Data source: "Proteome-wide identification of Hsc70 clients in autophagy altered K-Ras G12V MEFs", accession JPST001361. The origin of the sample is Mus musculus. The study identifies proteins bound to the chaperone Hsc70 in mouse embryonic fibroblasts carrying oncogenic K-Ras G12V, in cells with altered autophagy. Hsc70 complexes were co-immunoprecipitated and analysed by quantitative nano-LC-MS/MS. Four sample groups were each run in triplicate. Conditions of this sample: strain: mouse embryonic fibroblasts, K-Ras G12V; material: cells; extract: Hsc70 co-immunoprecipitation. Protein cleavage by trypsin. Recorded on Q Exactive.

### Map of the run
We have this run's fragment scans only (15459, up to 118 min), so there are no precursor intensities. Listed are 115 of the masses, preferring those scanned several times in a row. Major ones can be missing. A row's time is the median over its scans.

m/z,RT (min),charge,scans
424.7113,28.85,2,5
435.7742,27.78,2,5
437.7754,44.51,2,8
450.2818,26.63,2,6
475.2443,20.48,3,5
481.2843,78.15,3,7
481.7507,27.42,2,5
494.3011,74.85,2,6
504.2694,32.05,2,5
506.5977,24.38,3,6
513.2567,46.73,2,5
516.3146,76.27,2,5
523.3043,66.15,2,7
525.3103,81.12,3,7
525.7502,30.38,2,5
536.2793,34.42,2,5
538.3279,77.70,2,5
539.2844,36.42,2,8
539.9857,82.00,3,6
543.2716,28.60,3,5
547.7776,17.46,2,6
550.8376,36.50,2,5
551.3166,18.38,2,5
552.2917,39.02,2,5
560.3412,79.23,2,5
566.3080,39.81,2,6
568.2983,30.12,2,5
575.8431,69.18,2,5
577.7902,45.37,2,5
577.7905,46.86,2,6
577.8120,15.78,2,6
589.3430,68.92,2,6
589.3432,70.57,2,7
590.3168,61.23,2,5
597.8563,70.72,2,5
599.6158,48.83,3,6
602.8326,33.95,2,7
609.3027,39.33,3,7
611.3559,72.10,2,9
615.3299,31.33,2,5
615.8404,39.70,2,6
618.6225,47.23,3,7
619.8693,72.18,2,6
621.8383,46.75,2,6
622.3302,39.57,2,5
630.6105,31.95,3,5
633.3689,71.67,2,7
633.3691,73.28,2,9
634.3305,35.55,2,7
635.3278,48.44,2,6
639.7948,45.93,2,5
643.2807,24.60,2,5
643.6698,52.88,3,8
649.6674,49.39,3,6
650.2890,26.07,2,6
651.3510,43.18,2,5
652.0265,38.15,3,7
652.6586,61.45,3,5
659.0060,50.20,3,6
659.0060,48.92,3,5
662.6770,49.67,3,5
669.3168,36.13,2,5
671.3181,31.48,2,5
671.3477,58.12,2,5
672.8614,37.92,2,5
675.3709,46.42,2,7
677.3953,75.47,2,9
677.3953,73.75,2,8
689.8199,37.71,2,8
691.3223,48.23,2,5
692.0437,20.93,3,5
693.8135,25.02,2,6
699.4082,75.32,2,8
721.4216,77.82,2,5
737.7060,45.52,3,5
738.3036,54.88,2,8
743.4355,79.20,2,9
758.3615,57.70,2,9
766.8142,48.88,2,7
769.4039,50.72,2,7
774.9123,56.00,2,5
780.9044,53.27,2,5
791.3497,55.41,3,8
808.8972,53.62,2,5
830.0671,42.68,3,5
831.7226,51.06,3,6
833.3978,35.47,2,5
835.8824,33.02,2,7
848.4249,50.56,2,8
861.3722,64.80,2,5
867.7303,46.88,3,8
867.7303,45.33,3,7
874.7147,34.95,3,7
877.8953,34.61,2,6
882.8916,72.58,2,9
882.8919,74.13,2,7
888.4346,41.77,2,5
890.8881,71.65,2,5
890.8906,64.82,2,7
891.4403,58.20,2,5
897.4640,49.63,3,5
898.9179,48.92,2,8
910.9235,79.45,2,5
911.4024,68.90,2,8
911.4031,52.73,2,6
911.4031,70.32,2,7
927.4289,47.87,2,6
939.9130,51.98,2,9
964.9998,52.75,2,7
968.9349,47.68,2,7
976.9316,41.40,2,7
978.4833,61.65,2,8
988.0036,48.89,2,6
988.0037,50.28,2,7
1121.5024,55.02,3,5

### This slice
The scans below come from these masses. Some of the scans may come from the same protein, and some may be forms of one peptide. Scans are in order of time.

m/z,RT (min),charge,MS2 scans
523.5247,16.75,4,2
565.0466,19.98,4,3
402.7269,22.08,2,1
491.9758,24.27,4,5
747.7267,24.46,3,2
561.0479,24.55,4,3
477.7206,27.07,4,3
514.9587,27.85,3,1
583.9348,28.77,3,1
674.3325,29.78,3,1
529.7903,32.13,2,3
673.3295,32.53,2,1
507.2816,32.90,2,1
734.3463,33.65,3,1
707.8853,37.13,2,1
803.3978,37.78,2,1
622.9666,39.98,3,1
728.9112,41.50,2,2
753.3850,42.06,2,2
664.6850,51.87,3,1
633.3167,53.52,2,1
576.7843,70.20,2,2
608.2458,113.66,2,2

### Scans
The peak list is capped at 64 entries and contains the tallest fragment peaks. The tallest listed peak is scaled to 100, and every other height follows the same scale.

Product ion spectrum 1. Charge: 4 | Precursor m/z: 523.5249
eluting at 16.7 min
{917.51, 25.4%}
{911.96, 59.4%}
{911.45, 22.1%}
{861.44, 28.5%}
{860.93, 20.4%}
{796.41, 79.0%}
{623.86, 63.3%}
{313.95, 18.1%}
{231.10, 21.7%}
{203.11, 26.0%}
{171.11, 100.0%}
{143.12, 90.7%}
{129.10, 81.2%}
Ion assignments:
ion	m/z
y12(2+)	623.86
y15(2+) +GC[Carbamidomethyl]Q	796.41
y16(2+) +E	860.93
y17(2+) +T	911.45
b2 +VA	171.11
y1-H2O	129.10
a2	143.12
internal-TE-CO	203.11
internal-TE	231.10
y16(2+)+i	861.44
Proposed sequence: VAVTEGC[Carbamidomethyl]QPSRVHAQGPGLK (90%)
Source protein: Filamin-B (Flnb, Q80X90)

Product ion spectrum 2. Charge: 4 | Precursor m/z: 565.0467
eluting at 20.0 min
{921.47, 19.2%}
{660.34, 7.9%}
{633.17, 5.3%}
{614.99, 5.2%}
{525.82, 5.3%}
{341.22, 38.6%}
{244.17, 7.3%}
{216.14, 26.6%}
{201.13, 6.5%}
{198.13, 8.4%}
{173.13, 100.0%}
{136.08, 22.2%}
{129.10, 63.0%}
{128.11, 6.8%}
Ion assignments:
ion	m/z
y2 +PK	244.17
y3 +P	341.22
y6 +TM[Oxidation]A	660.34
y17(2+)	921.47
b2 +SI	201.13
y1-H2O	129.10
a2	173.13
internal-SK-H2O	198.13
internal-SK	216.14
imm(Y)	136.08
Proposed sequence: SISKPEGTPRGPQVYTM[Oxidation]APPK (90%)

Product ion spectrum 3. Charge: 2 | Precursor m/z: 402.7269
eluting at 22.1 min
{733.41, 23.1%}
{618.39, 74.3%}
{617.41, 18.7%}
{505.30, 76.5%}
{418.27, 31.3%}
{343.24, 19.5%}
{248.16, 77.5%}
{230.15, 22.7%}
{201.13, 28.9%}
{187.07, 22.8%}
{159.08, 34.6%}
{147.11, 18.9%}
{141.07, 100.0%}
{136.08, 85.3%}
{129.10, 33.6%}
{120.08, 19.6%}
Ion assignments:
ion	m/z
y1 +K	147.11
y2 +T	248.16
y4 +GI	418.27
y5 +S	505.30
y6 +L	618.39
y7 +D	733.41
b2 +AD	187.07
y1-H2O	129.10
y2-H2O	230.15
y3-H2O	343.24
y4-NH3(2+)	201.13
a2	159.08
Proposed sequence: ADLSGITK (99%)
Source protein: Alpha-1-antiproteinase (SERPINA1, P34955, Bos taurus), a common contaminant

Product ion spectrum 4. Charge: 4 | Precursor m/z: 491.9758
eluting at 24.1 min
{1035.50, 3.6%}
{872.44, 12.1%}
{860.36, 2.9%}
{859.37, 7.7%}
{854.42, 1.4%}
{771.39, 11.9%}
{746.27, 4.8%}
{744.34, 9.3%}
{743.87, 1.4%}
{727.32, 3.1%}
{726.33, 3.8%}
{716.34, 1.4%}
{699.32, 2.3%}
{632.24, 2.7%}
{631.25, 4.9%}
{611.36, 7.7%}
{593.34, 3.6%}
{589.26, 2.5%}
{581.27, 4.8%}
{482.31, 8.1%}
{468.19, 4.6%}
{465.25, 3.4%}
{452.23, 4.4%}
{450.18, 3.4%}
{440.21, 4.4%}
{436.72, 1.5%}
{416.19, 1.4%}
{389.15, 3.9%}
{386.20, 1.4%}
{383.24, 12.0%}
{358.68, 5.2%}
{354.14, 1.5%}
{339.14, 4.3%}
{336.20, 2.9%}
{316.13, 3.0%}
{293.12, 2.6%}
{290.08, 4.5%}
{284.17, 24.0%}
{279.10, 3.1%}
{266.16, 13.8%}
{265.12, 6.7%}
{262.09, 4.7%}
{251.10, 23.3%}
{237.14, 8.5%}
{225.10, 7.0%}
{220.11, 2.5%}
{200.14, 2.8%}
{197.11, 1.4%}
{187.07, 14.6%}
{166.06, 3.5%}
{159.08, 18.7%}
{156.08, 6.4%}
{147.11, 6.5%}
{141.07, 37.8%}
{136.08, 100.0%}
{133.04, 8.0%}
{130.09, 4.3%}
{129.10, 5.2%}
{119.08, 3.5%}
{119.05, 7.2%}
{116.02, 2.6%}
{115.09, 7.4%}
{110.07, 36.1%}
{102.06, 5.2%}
Ion assignments:
ion	m/z
y1 +K	147.11
y2 +H	284.17
y3 +V	383.24
y4 +V	482.31
y5 +E	611.36
y6 +C[Carbamidomethyl]	771.39
y6(2+)	386.20
y7 +T	872.44
y7(2+)	436.72
y8 +Y	1035.50
y12(2+)	743.87
b2 +AD	187.07
y1-H2O	129.10
y1-NH3	130.09
y2-H2O	266.16
y5-H2O	593.34
y7-H2O	854.42
a2	159.08
internal-SH-CO	197.11
internal-SH	225.10
internal-VH	237.14
internal-DY-CO	251.10
internal-TC[Carbamidomethyl]	262.09
internal-YT	265.12
internal-DY	279.10
internal-C[Carbamidomethyl]E	290.08
internal-YE	293.12
internal-VVH	336.20
internal-SHN	339.14
internal-ESH	354.14
internal-C[Carbamidomethyl]EV	389.15
internal-SHNL	452.23
internal-EVVH	465.25
internal-ESHN	468.19
imm(E)	102.06
imm(H)	110.07
imm(C(cam))	133.04
imm(Y)	136.08
Proposed sequence: ADYESHNLYTC[Carbamidomethyl]EVVHK (99%)

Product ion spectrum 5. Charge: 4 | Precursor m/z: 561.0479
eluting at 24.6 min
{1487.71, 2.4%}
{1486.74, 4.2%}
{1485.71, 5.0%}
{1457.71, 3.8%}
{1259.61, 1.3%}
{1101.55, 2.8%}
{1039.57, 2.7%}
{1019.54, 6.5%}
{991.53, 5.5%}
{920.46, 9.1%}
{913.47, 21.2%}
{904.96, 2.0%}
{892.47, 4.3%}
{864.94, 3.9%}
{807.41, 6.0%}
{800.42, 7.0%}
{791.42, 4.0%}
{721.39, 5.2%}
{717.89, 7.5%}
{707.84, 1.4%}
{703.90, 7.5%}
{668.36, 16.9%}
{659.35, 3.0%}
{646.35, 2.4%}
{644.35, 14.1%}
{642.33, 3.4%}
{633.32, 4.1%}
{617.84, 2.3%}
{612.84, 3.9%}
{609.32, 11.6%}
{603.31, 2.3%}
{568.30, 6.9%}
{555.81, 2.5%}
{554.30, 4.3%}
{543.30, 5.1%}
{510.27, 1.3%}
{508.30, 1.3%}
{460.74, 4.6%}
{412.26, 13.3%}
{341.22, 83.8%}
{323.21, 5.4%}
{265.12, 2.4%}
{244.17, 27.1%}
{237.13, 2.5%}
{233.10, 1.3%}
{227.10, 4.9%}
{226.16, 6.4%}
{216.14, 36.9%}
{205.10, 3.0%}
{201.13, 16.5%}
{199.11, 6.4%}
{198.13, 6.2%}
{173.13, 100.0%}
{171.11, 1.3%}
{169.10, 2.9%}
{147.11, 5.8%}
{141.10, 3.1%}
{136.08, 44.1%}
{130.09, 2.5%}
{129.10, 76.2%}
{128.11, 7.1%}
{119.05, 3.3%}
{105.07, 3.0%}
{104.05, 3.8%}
Compared with scan 2, this peptide measures about 16.00 Da lighter. The peaks in common include that scan's b2, y2 and y3. Shifted by that mass, divided by the ion's charge: scan 2's y6 to 644.35, y17(2+) to 913.47.
Ion assignments:
ion	m/z
y1 +K	147.11
y2 +P	244.17
y3 +P	341.22
y3(2+)	171.11
y4 +A	412.26
y5 +M	543.30
y6 +T	644.35
y7 +Y	807.41
y13(2+)	721.39
y16(2+) +EGT	864.94
y17(2+) +P	913.47
y17(3+)	609.32
b2 +SI	201.13
b8	800.42
b11(2+) +PRG	555.81
b13(2+) +PQ	668.36
b14(2+) +V	717.89
y1-H2O	129.10
y1-NH3	130.09
y2-H2O	226.16
y3-H2O	323.21
y15-H2O(2+)	791.42
y17-NH3(2+)	904.96
b13-H2O(2+)	659.35
a2	173.13
internal-AP-CO	141.10
internal-AP	169.10
internal-SK-H2O	198.13
internal-TP	199.11
internal-TM-CO	205.10
internal-SK	216.14
internal-PE	227.10
internal-TM	233.10
internal-YT-CO	237.13
internal-YT	265.12
imm(M)	104.05
imm(Y)	136.08
Proposed sequence: SISKPEGTPRGPQVYTMAPPK (99%)

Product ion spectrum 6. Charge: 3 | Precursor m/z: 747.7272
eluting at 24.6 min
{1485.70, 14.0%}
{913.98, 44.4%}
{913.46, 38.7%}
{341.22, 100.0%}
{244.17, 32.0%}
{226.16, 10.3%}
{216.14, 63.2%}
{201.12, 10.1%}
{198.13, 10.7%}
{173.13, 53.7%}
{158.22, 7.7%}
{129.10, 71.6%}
Same neutral mass as scan 5, at another charge and at about the same time. Recurring here: that scan's b2, y2, y3 and y17(2+).
Ion assignments:
ion	m/z
y2 +PK	244.17
y3 +P	341.22
y17(2+)	913.46
b2 +SI	201.12
y1-H2O	129.10
y2-H2O	226.16
a2	173.13
internal-SK-H2O	198.13
internal-SK	216.14
Proposed sequence: SISKPEGTPRGPQVYTMAPPK (60%); other (40%)

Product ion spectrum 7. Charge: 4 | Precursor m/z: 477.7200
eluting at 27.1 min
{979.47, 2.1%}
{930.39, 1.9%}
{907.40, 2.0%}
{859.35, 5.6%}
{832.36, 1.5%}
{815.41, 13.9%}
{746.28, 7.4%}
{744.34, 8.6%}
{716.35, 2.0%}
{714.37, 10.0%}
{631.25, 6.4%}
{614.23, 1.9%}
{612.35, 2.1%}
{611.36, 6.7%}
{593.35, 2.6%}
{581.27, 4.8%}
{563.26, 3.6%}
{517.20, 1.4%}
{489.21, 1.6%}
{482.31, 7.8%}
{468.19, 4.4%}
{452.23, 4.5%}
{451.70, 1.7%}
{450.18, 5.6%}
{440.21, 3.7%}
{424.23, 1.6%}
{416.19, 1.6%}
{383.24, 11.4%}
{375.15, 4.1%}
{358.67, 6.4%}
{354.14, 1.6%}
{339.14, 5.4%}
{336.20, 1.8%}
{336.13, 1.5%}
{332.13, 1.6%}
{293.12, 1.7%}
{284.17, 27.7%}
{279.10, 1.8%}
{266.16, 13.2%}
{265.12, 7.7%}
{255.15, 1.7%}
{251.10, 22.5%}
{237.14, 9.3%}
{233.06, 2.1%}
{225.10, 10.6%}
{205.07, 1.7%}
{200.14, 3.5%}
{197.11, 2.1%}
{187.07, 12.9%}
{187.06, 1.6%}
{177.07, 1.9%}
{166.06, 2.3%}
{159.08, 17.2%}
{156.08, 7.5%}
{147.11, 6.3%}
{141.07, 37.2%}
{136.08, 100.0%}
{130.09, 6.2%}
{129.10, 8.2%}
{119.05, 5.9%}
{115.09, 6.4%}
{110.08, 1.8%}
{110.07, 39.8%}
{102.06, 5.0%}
Against scan 4, the neutral mass is about 57.02 Da lighter. The peaks in common include scan 4's b2, y1, y2, y3, y4 and y5. Shifted by that mass: that scan's y6 to 714.37, y7 to 815.41.
Ion assignments:
ion	m/z
y1 +K	147.11
y2 +H	284.17
y3 +V	383.24
y4 +V	482.31
y5 +E	611.36
y6 +C	714.37
y7 +T	815.41
b2 +AD	187.07
y1-H2O	129.10
y1-NH3	130.09
y2-H2O	266.16
y5-H2O	593.35
b3-H2O	332.13
a2	159.08
internal-TC-CO	177.07
internal-TC-H2O	187.06
internal-SH-CO	197.11
internal-TC	205.07
internal-SH	225.10
internal-CE	233.06
internal-VH	237.14
internal-DY-CO	251.10
internal-YT	265.12
internal-DY	279.10
internal-YE	293.12
internal-ESH-H2O	336.13
internal-SHN	339.14
internal-ESH	354.14
internal-SHNL	452.23
internal-ESHN	468.19
imm(E)	102.06
imm(H)	110.07
imm(Y)	136.08
Proposed sequence: ADYESHNLYTCEVVHK (99%)

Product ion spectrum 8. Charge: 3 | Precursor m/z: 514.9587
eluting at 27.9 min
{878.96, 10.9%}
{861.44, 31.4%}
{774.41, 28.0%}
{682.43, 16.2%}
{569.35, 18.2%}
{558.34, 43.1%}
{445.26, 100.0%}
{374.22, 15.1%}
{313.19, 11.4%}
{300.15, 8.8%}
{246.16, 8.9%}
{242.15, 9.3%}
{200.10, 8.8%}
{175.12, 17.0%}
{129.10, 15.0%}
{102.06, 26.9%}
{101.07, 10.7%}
Ion assignments:
ion	m/z
y1 +R	175.12
y2 +A	246.16
y3 +Q	374.22
y4 +A	445.26
y5 +L	558.34
y7 +SE	774.41
b5	569.35
b6 +L	682.43
internal-QA	200.10
internal-QL	242.15
internal-LQA	313.19
imm(Q)	101.07
imm(E)	102.06
Proposed sequence: KQLQALSSELAQAR (99%)
Source protein: Radixin (Rdx, P26043)

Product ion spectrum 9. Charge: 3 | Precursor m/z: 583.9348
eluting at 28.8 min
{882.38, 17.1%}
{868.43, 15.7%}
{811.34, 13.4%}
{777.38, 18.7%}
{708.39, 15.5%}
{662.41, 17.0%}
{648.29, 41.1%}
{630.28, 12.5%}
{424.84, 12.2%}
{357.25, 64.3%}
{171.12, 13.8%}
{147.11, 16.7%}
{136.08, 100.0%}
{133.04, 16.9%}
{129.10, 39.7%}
Ion assignments:
ion	m/z
y1 +K	147.11
y3 +PL	357.25
y6 +SYT	708.39
y7 +C[Carbamidomethyl]	868.43
b6	648.29
b7 +Y	811.34
b8 +A	882.38
y1-H2O	129.10
b6-H2O	630.28
imm(C(cam))	133.04
imm(Y)	136.08
Proposed sequence: SRMDGTYAC[Carbamidomethyl]SYTPLK (90%)
Source protein: Filamin-B (Flnb, Q80X90)

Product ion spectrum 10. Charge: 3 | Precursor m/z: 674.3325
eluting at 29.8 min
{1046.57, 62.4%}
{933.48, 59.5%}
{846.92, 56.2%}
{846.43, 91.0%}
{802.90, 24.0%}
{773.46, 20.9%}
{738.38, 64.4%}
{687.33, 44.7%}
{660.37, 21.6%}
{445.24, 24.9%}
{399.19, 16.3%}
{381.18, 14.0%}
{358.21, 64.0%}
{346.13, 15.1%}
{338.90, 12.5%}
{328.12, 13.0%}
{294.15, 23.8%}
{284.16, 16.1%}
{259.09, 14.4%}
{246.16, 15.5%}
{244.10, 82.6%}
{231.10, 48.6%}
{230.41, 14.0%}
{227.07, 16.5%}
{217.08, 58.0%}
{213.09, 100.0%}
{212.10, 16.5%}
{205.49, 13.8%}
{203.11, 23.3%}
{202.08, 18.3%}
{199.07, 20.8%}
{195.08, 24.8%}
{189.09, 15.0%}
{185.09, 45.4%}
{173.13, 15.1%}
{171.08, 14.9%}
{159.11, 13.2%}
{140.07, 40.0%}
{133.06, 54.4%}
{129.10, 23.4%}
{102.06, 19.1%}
Ion assignments:
ion	m/z
y3 +PNK	358.21
y4 +S	445.24
y6 +SK	660.37
y7 +L	773.46
y8 +C[Carbamidomethyl]	933.48
y9 +L	1046.57
y13(2+)	738.38
y14(2+) +E	802.90
y15(2+) +S	846.43
b2 +ET	231.10
y1-H2O	129.10
b2-H2O	213.09
b4-H2O	399.19
a1	102.06
a2	203.11
internal-SP	185.09
internal-SE-CO	189.09
internal-SE-H2O	199.07
internal-SN	202.08
internal-PN	212.10
internal-SE	217.08
internal-EE	259.09
internal-SEE-H2O	328.12
internal-SEE	346.13
Proposed sequence: ETVSEESNVLC[Carbamidomethyl]LSKSPNK (99%)
Source protein: Elongation factor 2 (Eef2, P58252)

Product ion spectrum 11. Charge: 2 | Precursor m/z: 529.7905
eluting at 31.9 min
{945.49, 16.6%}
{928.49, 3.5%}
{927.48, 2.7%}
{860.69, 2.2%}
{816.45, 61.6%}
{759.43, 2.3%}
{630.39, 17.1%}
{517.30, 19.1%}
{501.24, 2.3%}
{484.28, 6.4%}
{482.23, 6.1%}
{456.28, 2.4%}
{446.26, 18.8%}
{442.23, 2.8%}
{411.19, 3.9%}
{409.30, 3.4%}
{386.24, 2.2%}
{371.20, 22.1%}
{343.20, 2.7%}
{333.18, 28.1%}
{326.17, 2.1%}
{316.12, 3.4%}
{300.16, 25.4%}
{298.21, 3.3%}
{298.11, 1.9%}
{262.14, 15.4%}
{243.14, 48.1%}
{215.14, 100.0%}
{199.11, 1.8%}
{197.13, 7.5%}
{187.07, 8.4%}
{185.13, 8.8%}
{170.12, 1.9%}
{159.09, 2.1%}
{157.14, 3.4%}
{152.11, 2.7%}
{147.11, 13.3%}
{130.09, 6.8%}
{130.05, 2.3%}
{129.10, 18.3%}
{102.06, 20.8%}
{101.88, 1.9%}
Ion assignments:
ion	m/z
y1 +K	147.11
y2 +D	262.14
y3 +A	333.18
y4 +L	446.26
y5 +A	517.30
y6 +L	630.39
y7 +E	759.43
y8 +G	816.45
y9 +E	945.49
b2 +LE	243.14
b3 +G	300.16
y1-H2O	129.10
y1-NH3	130.09
b4-H2O	411.19
a2	215.14
internal-LA-CO	157.14
internal-LA	185.13
internal-EG	187.07
internal-EGE-H2O	298.11
internal-LAL	298.21
internal-EGE	316.12
internal-GELA	371.20
imm(E)	102.06
Proposed sequence: LEGELALADK (99%)
Source protein: AHNAK nucleoprotein 2 (Ahnak2, A0A7N9VR94)

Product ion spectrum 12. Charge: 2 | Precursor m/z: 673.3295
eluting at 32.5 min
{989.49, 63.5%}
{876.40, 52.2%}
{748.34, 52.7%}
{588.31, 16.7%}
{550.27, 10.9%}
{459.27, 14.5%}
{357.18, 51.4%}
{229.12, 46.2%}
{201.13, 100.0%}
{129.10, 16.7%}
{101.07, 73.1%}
Ion assignments:
ion	m/z
y4	459.27
y5 +E	588.31
y6 +C[Carbamidomethyl]	748.34
y7 +Q	876.40
y8 +L	989.49
b2 +DL	229.12
b3 +Q	357.18
y9-H2O(2+)	550.27
a2	201.13
imm(Q)	101.07
Proposed sequence: DLQLQC[Carbamidomethyl]EANVR (99%)
Source protein: STE20-like serine/threonine-protein kinase (Slk, O54988)

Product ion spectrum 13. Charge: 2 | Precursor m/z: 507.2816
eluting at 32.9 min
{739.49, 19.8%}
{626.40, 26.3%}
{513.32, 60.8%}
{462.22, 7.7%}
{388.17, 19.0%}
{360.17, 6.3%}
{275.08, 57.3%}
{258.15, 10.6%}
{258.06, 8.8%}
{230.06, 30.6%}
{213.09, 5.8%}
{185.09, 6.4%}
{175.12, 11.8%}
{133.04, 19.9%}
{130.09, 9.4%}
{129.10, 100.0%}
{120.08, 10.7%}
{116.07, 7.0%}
Ion assignments:
ion	m/z
y1 +R	175.12
y5	513.32
y6 +L	626.40
b4	388.17
a4	360.17
internal-GC[Carbamidomethyl]G	275.08
imm(C(cam))	133.04
Proposed sequence: LGC[Carbamidomethyl]GLGPLAR (90%)
Source protein: Leucine-rich repeats and immunoglobulin-like domains protein 2 (Lrig2, Q52KR2)

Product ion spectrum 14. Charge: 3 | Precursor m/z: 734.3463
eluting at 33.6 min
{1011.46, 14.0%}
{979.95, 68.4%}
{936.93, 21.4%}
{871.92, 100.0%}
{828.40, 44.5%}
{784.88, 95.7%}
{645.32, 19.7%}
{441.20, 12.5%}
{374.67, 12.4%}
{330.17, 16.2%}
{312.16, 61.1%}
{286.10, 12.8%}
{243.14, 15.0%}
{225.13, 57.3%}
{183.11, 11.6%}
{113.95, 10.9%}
Ion assignments:
ion	m/z
y5	645.32
y15(2+)	784.88
y16(2+) +S	828.40
y17(2+) +S	871.92
y19(2+) +SE	979.95
b2 +[Acetyl]-SI	243.14
b3 +S	330.17
y9-NH3	1011.46
b2-H2O	225.13
b3-H2O	312.16
b4-H2O	441.20
Proposed sequence: [Acetyl]-SISESSPAATSLPNGDC[Carbamidomethyl]GRPR (90%)
Source protein: Adenylosuccinate synthetase isozyme 2 (Adss2, P46664)

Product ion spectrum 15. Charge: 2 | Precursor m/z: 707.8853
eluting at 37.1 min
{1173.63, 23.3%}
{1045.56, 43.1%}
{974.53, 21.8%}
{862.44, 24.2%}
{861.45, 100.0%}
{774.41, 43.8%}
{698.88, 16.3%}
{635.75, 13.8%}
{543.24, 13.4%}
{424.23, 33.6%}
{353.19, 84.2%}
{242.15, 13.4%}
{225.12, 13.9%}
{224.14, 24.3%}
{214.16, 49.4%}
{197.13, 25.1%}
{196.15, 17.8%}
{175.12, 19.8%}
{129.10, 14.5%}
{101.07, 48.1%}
Ion assignments:
ion	m/z
y1 +R	175.12
y7	774.41
y8 +S	861.45
y9 +L	974.53
y10 +A	1045.56
y11 +Q	1173.63
b2 +QL	242.15
b2-H2O	224.14
b2-NH3	225.12
b3-NH3	353.19
b4-NH3	424.23
a1	101.07
a2	214.16
precursor-H2O(2+)	698.88
Proposed sequence: QLQALSSELAQAR (99%)
Source protein: Radixin (Rdx, P26043)

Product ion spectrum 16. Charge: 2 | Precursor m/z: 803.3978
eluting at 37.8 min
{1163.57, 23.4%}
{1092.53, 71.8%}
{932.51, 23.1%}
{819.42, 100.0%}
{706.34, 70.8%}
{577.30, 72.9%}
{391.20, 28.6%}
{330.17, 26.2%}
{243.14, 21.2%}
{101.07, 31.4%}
Ion assignments:
ion	m/z
y3 +SER	391.20
y5 +SV	577.30
y6 +E	706.34
y7 +L	819.42
y8 +I	932.51
y9 +C[Carbamidomethyl]	1092.53
y10 +A	1163.57
internal-LE	243.14
imm(Q)	101.07
Proposed sequence: LSQNAC[Carbamidomethyl]ILESVSER (99%)
Source protein: STE20-like serine/threonine-protein kinase (Slk, O54988)

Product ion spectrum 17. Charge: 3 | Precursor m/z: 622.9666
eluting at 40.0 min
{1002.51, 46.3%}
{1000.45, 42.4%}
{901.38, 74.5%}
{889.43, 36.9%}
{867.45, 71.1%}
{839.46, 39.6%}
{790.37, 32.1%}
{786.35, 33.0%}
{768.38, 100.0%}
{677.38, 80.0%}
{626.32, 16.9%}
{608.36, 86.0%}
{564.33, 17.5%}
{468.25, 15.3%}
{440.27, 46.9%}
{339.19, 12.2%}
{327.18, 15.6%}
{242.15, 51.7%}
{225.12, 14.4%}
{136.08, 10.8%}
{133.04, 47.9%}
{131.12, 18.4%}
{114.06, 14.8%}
Ion assignments:
ion	m/z
y4	468.25
y6 +GT	626.32
y7 +C[Carbamidomethyl]	786.35
y8 +D	901.38
y9 +V	1000.45
b1 +[Acetyl]-A	114.06
b3 +GR	327.18
b4 +L	440.27
b6 +PA	608.36
b7 +C[Carbamidomethyl]	768.38
b8 +V	867.45
a8	839.46
imm(C(cam))	133.04
imm(Y)	136.08
Proposed sequence: [Acetyl]-AGRLPAC[Carbamidomethyl]VVDC[Carbamidomethyl]GTGYTK (99%)
Source protein: Actin-related protein 3 (Actr3, Q99JY9)

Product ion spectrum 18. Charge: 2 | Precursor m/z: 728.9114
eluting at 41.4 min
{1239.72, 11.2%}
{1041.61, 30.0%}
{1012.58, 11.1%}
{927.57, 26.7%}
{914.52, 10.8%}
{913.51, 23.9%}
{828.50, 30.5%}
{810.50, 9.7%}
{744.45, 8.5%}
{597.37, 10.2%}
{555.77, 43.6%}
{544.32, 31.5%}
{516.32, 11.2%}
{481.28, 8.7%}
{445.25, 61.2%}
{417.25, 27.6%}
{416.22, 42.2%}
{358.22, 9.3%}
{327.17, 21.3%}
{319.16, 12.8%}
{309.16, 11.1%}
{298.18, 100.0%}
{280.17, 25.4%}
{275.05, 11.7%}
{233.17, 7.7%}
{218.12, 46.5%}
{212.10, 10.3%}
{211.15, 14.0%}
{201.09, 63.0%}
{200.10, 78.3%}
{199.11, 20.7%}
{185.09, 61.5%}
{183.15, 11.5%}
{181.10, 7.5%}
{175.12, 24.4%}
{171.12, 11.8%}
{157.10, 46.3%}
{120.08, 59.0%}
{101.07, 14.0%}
Ion assignments:
ion	m/z
y2 +QA	218.12
y3 +T	319.16
y4 +P	416.22
y9	913.51
y10 +V	1012.58
b2 +SP	185.09
b3 +L	298.18
b4 +F	445.25
b5 +V	544.32
b8 +GKV	828.50
b9 +V	927.57
b10 +N	1041.61
b12 +PT	1239.72
y2-H2O	200.10
y2-NH3	201.09
b3-H2O	280.17
b8-H2O	810.50
a2	157.10
a4	417.25
a5	516.32
internal-PT-CO	171.12
internal-PT-H2O	181.10
internal-PL-CO	183.15
internal-PT	199.11
internal-PL	211.15
internal-NP	212.10
internal-PTQ-H2O	309.16
internal-PTQ	327.17
internal-PLF	358.22
imm(Q)	101.07
imm(F)	120.08
Proposed sequence: SPLFVGKVVNPTQA (99%)
Source protein: Alpha-1-antiproteinase (SERPINA1, P34955, Bos taurus), a common contaminant

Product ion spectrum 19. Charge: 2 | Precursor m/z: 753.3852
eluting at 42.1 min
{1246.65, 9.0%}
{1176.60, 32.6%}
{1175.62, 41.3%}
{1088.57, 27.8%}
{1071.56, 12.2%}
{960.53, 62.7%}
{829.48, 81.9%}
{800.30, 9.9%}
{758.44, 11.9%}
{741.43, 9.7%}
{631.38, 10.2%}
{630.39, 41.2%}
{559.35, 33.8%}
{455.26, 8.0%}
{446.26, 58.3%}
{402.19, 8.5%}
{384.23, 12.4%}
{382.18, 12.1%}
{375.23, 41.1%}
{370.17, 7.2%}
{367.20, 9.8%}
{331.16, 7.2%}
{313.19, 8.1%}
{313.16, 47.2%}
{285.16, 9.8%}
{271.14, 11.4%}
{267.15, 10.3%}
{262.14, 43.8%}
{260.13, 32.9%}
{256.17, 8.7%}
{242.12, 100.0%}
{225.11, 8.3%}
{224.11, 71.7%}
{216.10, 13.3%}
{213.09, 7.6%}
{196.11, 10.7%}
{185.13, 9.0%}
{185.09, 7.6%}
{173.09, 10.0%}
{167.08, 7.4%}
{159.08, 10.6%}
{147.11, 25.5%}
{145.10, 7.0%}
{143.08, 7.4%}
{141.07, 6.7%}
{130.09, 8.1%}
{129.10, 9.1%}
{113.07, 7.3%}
Ion assignments:
ion	m/z
y1 +K	147.11
y2 +D	262.14
y3 +L	375.23
y4 +A	446.26
y5 +L	559.35
y6 +A	630.39
y7 +Q	758.44
y8 +A	829.48
y9 +M	960.53
y11 +SQ	1175.62
y12 +A	1246.65
b2 +GT	159.08
b3 +T	260.13
b4 +A	331.16
y1-H2O	129.10
y1-NH3	130.09
y7-NH3	741.43
y10-NH3	1071.56
b2-H2O	141.07
b3-H2O	242.12
b4-H2O	313.16
internal-TA-CO	145.10
internal-TA	173.09
internal-AL	185.13
internal-SQ	216.10
internal-ALA	256.17
internal-AQA	271.14
internal-QAL	313.19
internal-AQAL	384.23
Proposed sequence: GTTASQMAQALALDK (99%)
Source protein: Serpin B6 (Serpinb6, Q60854)

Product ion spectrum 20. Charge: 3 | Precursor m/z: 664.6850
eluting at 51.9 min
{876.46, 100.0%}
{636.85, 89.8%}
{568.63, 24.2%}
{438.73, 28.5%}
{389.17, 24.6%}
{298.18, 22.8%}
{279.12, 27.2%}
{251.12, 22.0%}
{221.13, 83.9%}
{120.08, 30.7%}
Ion assignments:
ion	m/z
y9	876.46
y9(2+)	438.73
y13(2+)	636.85
b4	389.17
internal-PSL	298.18
imm(F)	120.08
Proposed sequence: [Acetyl]-TTSGALFPSLVPGSRGSSTK (60%); other (40%)
Source protein: Proteasomal ubiquitin receptor ADRM1 (Adrm1, Q9JKV1), if the peptide is right

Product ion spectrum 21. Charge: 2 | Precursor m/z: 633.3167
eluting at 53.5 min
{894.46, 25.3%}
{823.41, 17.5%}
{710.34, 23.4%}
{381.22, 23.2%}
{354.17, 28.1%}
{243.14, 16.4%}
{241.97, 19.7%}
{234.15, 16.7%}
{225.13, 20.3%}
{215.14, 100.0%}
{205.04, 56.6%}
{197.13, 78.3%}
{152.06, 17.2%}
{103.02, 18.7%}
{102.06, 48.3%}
Ion assignments:
ion	m/z
y2 +SK	234.15
y3 +F	381.22
y6 +DDV	710.34
y7 +L	823.41
y8 +A	894.46
b2 +EL	243.14
b2-H2O	225.13
b3-H2O	354.17
a1	102.06
a2	215.14
Proposed sequence: ELEALDDVFSK (99%)
Source protein: Neudesin (Nenf, Q9CQ45)

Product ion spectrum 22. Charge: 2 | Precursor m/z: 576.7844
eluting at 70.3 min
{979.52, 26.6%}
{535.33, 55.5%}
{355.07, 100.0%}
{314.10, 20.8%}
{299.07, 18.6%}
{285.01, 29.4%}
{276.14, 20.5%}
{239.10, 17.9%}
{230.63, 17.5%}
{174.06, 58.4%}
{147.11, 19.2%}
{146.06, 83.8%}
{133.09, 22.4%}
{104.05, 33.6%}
Ion assignments:
ion	m/z
y1 +K	147.11
y4 +FQL	535.33
y8	979.52
b1 +[Acetyl]-M	174.06
a1	146.06
imm(M)	104.05
Proposed sequence: [Acetyl]-MDDTLFQLK (40%); other (60%)
Source protein: Charged multivesicular body protein 1a (Chmp1a, Q921W0), if the peptide is right

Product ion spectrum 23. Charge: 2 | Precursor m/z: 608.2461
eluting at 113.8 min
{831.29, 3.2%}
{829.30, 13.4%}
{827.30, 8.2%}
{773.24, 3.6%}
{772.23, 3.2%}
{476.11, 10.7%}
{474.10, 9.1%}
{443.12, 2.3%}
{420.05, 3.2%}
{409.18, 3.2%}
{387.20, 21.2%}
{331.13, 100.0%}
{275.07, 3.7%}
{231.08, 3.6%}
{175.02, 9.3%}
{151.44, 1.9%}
Ion assignments:
ion	m/z
y3 +PDR	387.20
b6	829.30
Proposed sequence: HM[Oxidation]EDYHPDR (60%); other (40%)
Source protein: Rho guanine nucleotide exchange factor 7 (Arhgef7, Q9ES28), if the peptide is right

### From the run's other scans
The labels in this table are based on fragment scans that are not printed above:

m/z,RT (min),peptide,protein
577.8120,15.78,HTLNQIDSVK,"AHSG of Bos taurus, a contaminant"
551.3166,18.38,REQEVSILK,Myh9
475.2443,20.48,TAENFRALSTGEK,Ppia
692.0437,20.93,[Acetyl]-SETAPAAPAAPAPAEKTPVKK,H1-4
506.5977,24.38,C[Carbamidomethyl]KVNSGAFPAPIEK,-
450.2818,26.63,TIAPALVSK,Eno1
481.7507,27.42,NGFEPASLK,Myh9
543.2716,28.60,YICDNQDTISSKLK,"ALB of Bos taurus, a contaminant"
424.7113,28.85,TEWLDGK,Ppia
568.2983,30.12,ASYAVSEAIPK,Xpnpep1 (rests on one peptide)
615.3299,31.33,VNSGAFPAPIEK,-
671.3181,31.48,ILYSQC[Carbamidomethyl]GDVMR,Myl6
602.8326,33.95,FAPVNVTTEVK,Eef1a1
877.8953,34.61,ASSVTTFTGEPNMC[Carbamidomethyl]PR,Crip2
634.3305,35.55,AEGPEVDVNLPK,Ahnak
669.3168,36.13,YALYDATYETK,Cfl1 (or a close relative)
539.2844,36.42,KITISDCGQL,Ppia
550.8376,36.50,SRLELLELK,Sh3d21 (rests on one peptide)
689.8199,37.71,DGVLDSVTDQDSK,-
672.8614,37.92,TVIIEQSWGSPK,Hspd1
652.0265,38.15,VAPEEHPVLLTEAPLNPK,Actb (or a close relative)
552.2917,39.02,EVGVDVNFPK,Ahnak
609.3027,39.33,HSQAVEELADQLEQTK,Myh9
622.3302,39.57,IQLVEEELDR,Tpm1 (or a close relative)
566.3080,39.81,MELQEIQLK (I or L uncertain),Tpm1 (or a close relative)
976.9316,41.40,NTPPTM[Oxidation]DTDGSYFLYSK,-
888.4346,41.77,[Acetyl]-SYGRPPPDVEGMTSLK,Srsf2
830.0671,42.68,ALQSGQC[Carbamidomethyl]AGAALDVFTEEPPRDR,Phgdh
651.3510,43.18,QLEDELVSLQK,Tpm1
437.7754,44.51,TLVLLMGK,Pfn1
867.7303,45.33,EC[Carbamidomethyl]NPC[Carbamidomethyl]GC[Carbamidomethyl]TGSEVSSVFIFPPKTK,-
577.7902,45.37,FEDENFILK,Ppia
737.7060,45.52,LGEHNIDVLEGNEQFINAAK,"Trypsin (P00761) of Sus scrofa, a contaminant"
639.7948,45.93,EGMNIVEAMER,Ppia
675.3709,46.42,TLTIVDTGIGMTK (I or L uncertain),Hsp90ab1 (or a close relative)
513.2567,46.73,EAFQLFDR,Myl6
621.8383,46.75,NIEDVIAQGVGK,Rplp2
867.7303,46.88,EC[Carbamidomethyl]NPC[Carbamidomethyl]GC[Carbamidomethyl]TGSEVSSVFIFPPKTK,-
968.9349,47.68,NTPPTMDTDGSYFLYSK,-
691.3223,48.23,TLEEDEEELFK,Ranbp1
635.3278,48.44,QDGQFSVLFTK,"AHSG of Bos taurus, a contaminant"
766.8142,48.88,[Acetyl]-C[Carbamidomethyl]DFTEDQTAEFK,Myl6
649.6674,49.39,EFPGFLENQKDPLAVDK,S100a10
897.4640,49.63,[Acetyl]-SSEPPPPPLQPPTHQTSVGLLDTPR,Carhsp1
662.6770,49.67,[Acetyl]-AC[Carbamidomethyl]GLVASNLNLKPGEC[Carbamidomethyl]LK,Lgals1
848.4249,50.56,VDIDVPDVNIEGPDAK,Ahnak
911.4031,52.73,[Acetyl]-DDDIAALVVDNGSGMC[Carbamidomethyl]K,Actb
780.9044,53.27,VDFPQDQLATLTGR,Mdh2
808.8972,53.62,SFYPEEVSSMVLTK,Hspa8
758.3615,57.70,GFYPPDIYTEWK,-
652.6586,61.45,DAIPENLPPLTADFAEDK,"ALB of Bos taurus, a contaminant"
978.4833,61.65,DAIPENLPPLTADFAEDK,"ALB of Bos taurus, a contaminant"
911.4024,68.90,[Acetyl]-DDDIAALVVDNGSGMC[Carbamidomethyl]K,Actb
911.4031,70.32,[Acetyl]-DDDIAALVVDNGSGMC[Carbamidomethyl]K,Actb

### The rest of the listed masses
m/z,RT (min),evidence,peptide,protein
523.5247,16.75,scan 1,VAVTEGC[Carbamidomethyl]QPSRVHAQGPGLK,Flnb
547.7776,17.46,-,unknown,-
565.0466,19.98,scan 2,SISKPEGTPRGPQVYTM[Oxidation]APPK,-
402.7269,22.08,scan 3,ADLSGITK,"SERPINA1 of Bos taurus, a contaminant"
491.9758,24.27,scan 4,ADYESHNLYTC[Carbamidomethyl]EVVHK,-
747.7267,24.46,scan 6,SISKPEGTPRGPQVYTMAPPK (uncertain),-
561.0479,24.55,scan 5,SISKPEGTPRGPQVYTMAPPK,-
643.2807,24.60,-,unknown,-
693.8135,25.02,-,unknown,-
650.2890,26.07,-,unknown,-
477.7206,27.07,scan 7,ADYESHNLYTCEVVHK,-
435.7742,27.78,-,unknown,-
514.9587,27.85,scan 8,KQLQALSSELAQAR,Rdx
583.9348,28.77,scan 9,SRMDGTYAC[Carbamidomethyl]SYTPLK,Flnb
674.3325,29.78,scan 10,ETVSEESNVLC[Carbamidomethyl]LSKSPNK,Eef2
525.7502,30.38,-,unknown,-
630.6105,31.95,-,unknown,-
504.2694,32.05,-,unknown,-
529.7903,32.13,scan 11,LEGELALADK,Ahnak2
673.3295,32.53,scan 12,DLQLQC[Carbamidomethyl]EANVR,Slk
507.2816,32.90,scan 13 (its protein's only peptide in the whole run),LGC[Carbamidomethyl]GLGPLAR,Lrig2 (rests on one peptide)
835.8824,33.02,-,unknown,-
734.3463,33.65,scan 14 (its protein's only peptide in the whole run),[Acetyl]-SISESSPAATSLPNGDC[Carbamidomethyl]GRPR,Adss2 (rests on one peptide)
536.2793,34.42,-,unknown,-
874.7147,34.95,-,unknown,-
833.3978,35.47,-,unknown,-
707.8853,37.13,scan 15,QLQALSSELAQAR,Rdx
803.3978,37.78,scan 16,LSQNAC[Carbamidomethyl]ILESVSER,Slk
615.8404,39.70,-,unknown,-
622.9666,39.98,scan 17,[Acetyl]-AGRLPAC[Carbamidomethyl]VVDC[Carbamidomethyl]GTGYTK,Actr3
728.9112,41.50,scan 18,SPLFVGKVVNPTQA,"SERPINA1 of Bos taurus, a contaminant"
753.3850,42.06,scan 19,GTTASQMAQALALDK,Serpinb6
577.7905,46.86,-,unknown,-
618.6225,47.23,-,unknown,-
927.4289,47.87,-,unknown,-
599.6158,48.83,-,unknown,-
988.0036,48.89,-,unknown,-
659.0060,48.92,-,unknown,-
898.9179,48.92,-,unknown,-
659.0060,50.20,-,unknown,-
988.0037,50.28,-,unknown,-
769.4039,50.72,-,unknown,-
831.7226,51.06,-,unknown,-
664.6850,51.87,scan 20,[Acetyl]-TTSGALFPSLVPGSRGSSTK (uncertain),"Adrm1, if the peptide is right"
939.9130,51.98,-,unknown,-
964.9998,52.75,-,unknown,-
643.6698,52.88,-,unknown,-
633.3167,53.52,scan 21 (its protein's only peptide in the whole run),ELEALDDVFSK,Nenf (rests on one peptide)
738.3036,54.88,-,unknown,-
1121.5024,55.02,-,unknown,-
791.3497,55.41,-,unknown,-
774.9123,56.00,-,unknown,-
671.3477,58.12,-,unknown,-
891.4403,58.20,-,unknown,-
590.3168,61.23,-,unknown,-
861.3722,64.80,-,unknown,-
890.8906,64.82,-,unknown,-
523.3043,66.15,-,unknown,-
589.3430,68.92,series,"probably a PEG-type polymer or detergent, in a series 44.026 Da apart in neutral mass",-
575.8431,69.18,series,"probably a PEG-type polymer or detergent, in a series 44.026 Da apart in neutral mass",-
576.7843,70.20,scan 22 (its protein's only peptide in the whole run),[Acetyl]-MDDTLFQLK (only a guess),"Chmp1a, if the peptide is right (rests on one peptide)"
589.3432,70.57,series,"probably a PEG-type polymer or detergent, in a series 44.026 Da apart in neutral mass",-
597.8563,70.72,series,"probably a PEG-type polymer or detergent, in a series 44.026 Da apart in neutral mass",-
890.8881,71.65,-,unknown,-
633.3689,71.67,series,"probably a PEG-type polymer or detergent, in a series 44.026 Da apart in neutral mass",-
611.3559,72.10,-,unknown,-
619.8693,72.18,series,"probably a PEG-type polymer or detergent, in a series 44.026 Da apart in neutral mass",-
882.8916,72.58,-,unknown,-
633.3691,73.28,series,"probably a PEG-type polymer or detergent, in a series 44.026 Da apart in neutral mass",-
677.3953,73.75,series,"probably a PEG-type polymer or detergent, in a series 44.026 Da apart in neutral mass",-
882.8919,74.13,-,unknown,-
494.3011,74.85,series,"probably a PEG-type polymer or detergent, in a series 44.026 Da apart in neutral mass",-
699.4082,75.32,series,"probably a PEG-type polymer or detergent, in a series 44.026 Da apart in neutral mass",-
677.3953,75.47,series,"probably a PEG-type polymer or detergent, in a series 44.026 Da apart in neutral mass",-
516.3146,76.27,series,"probably a PEG-type polymer or detergent, in a series 44.026 Da apart in neutral mass",-
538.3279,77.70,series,"probably a PEG-type polymer or detergent, in a series 44.026 Da apart in neutral mass",-
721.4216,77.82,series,"probably a PEG-type polymer or detergent, in a series 44.026 Da apart in neutral mass",-
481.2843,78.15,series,"probably a PEG-type polymer or detergent, in a series 44.026 Da apart in neutral mass",-
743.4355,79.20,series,"probably a PEG-type polymer or detergent, in a series 44.026 Da apart in neutral mass",-
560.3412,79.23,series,"probably a PEG-type polymer or detergent, in a series 44.026 Da apart in neutral mass",-
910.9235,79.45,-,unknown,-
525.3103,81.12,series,"probably a PEG-type polymer or detergent, in a series 44.026 Da apart in neutral mass",-
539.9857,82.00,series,"probably a PEG-type polymer or detergent, in a series 44.026 Da apart in neutral mass",-
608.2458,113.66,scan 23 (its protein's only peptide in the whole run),HM[Oxidation]EDYHPDR (uncertain),"Arhgef7, if the peptide is right (rests on one peptide)"

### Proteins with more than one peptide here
- Scans 1 and 9: 2 peptides of Filamin-B (Flnb, Q80X90). These scans cover residues 698-712 and 1320-1339 of its 2602 residues.
- Scans 3 and 18: 2 peptides of Alpha-1-antiproteinase (SERPINA1, P34955, Bos taurus), a common contaminant. These scans cover residues 338-345 and 403-416 of its 416 residues.
- Scans 8 and 15: 2 peptides of Radixin (Rdx, P26043). These scans cover residues 526-539 of its 583 residues.
- Scans 12 and 16: 2 peptides of STE20-like serine/threonine-protein kinase (Slk, O54988). These scans cover residues 353-366 and 1131-1141 of its 1233 residues.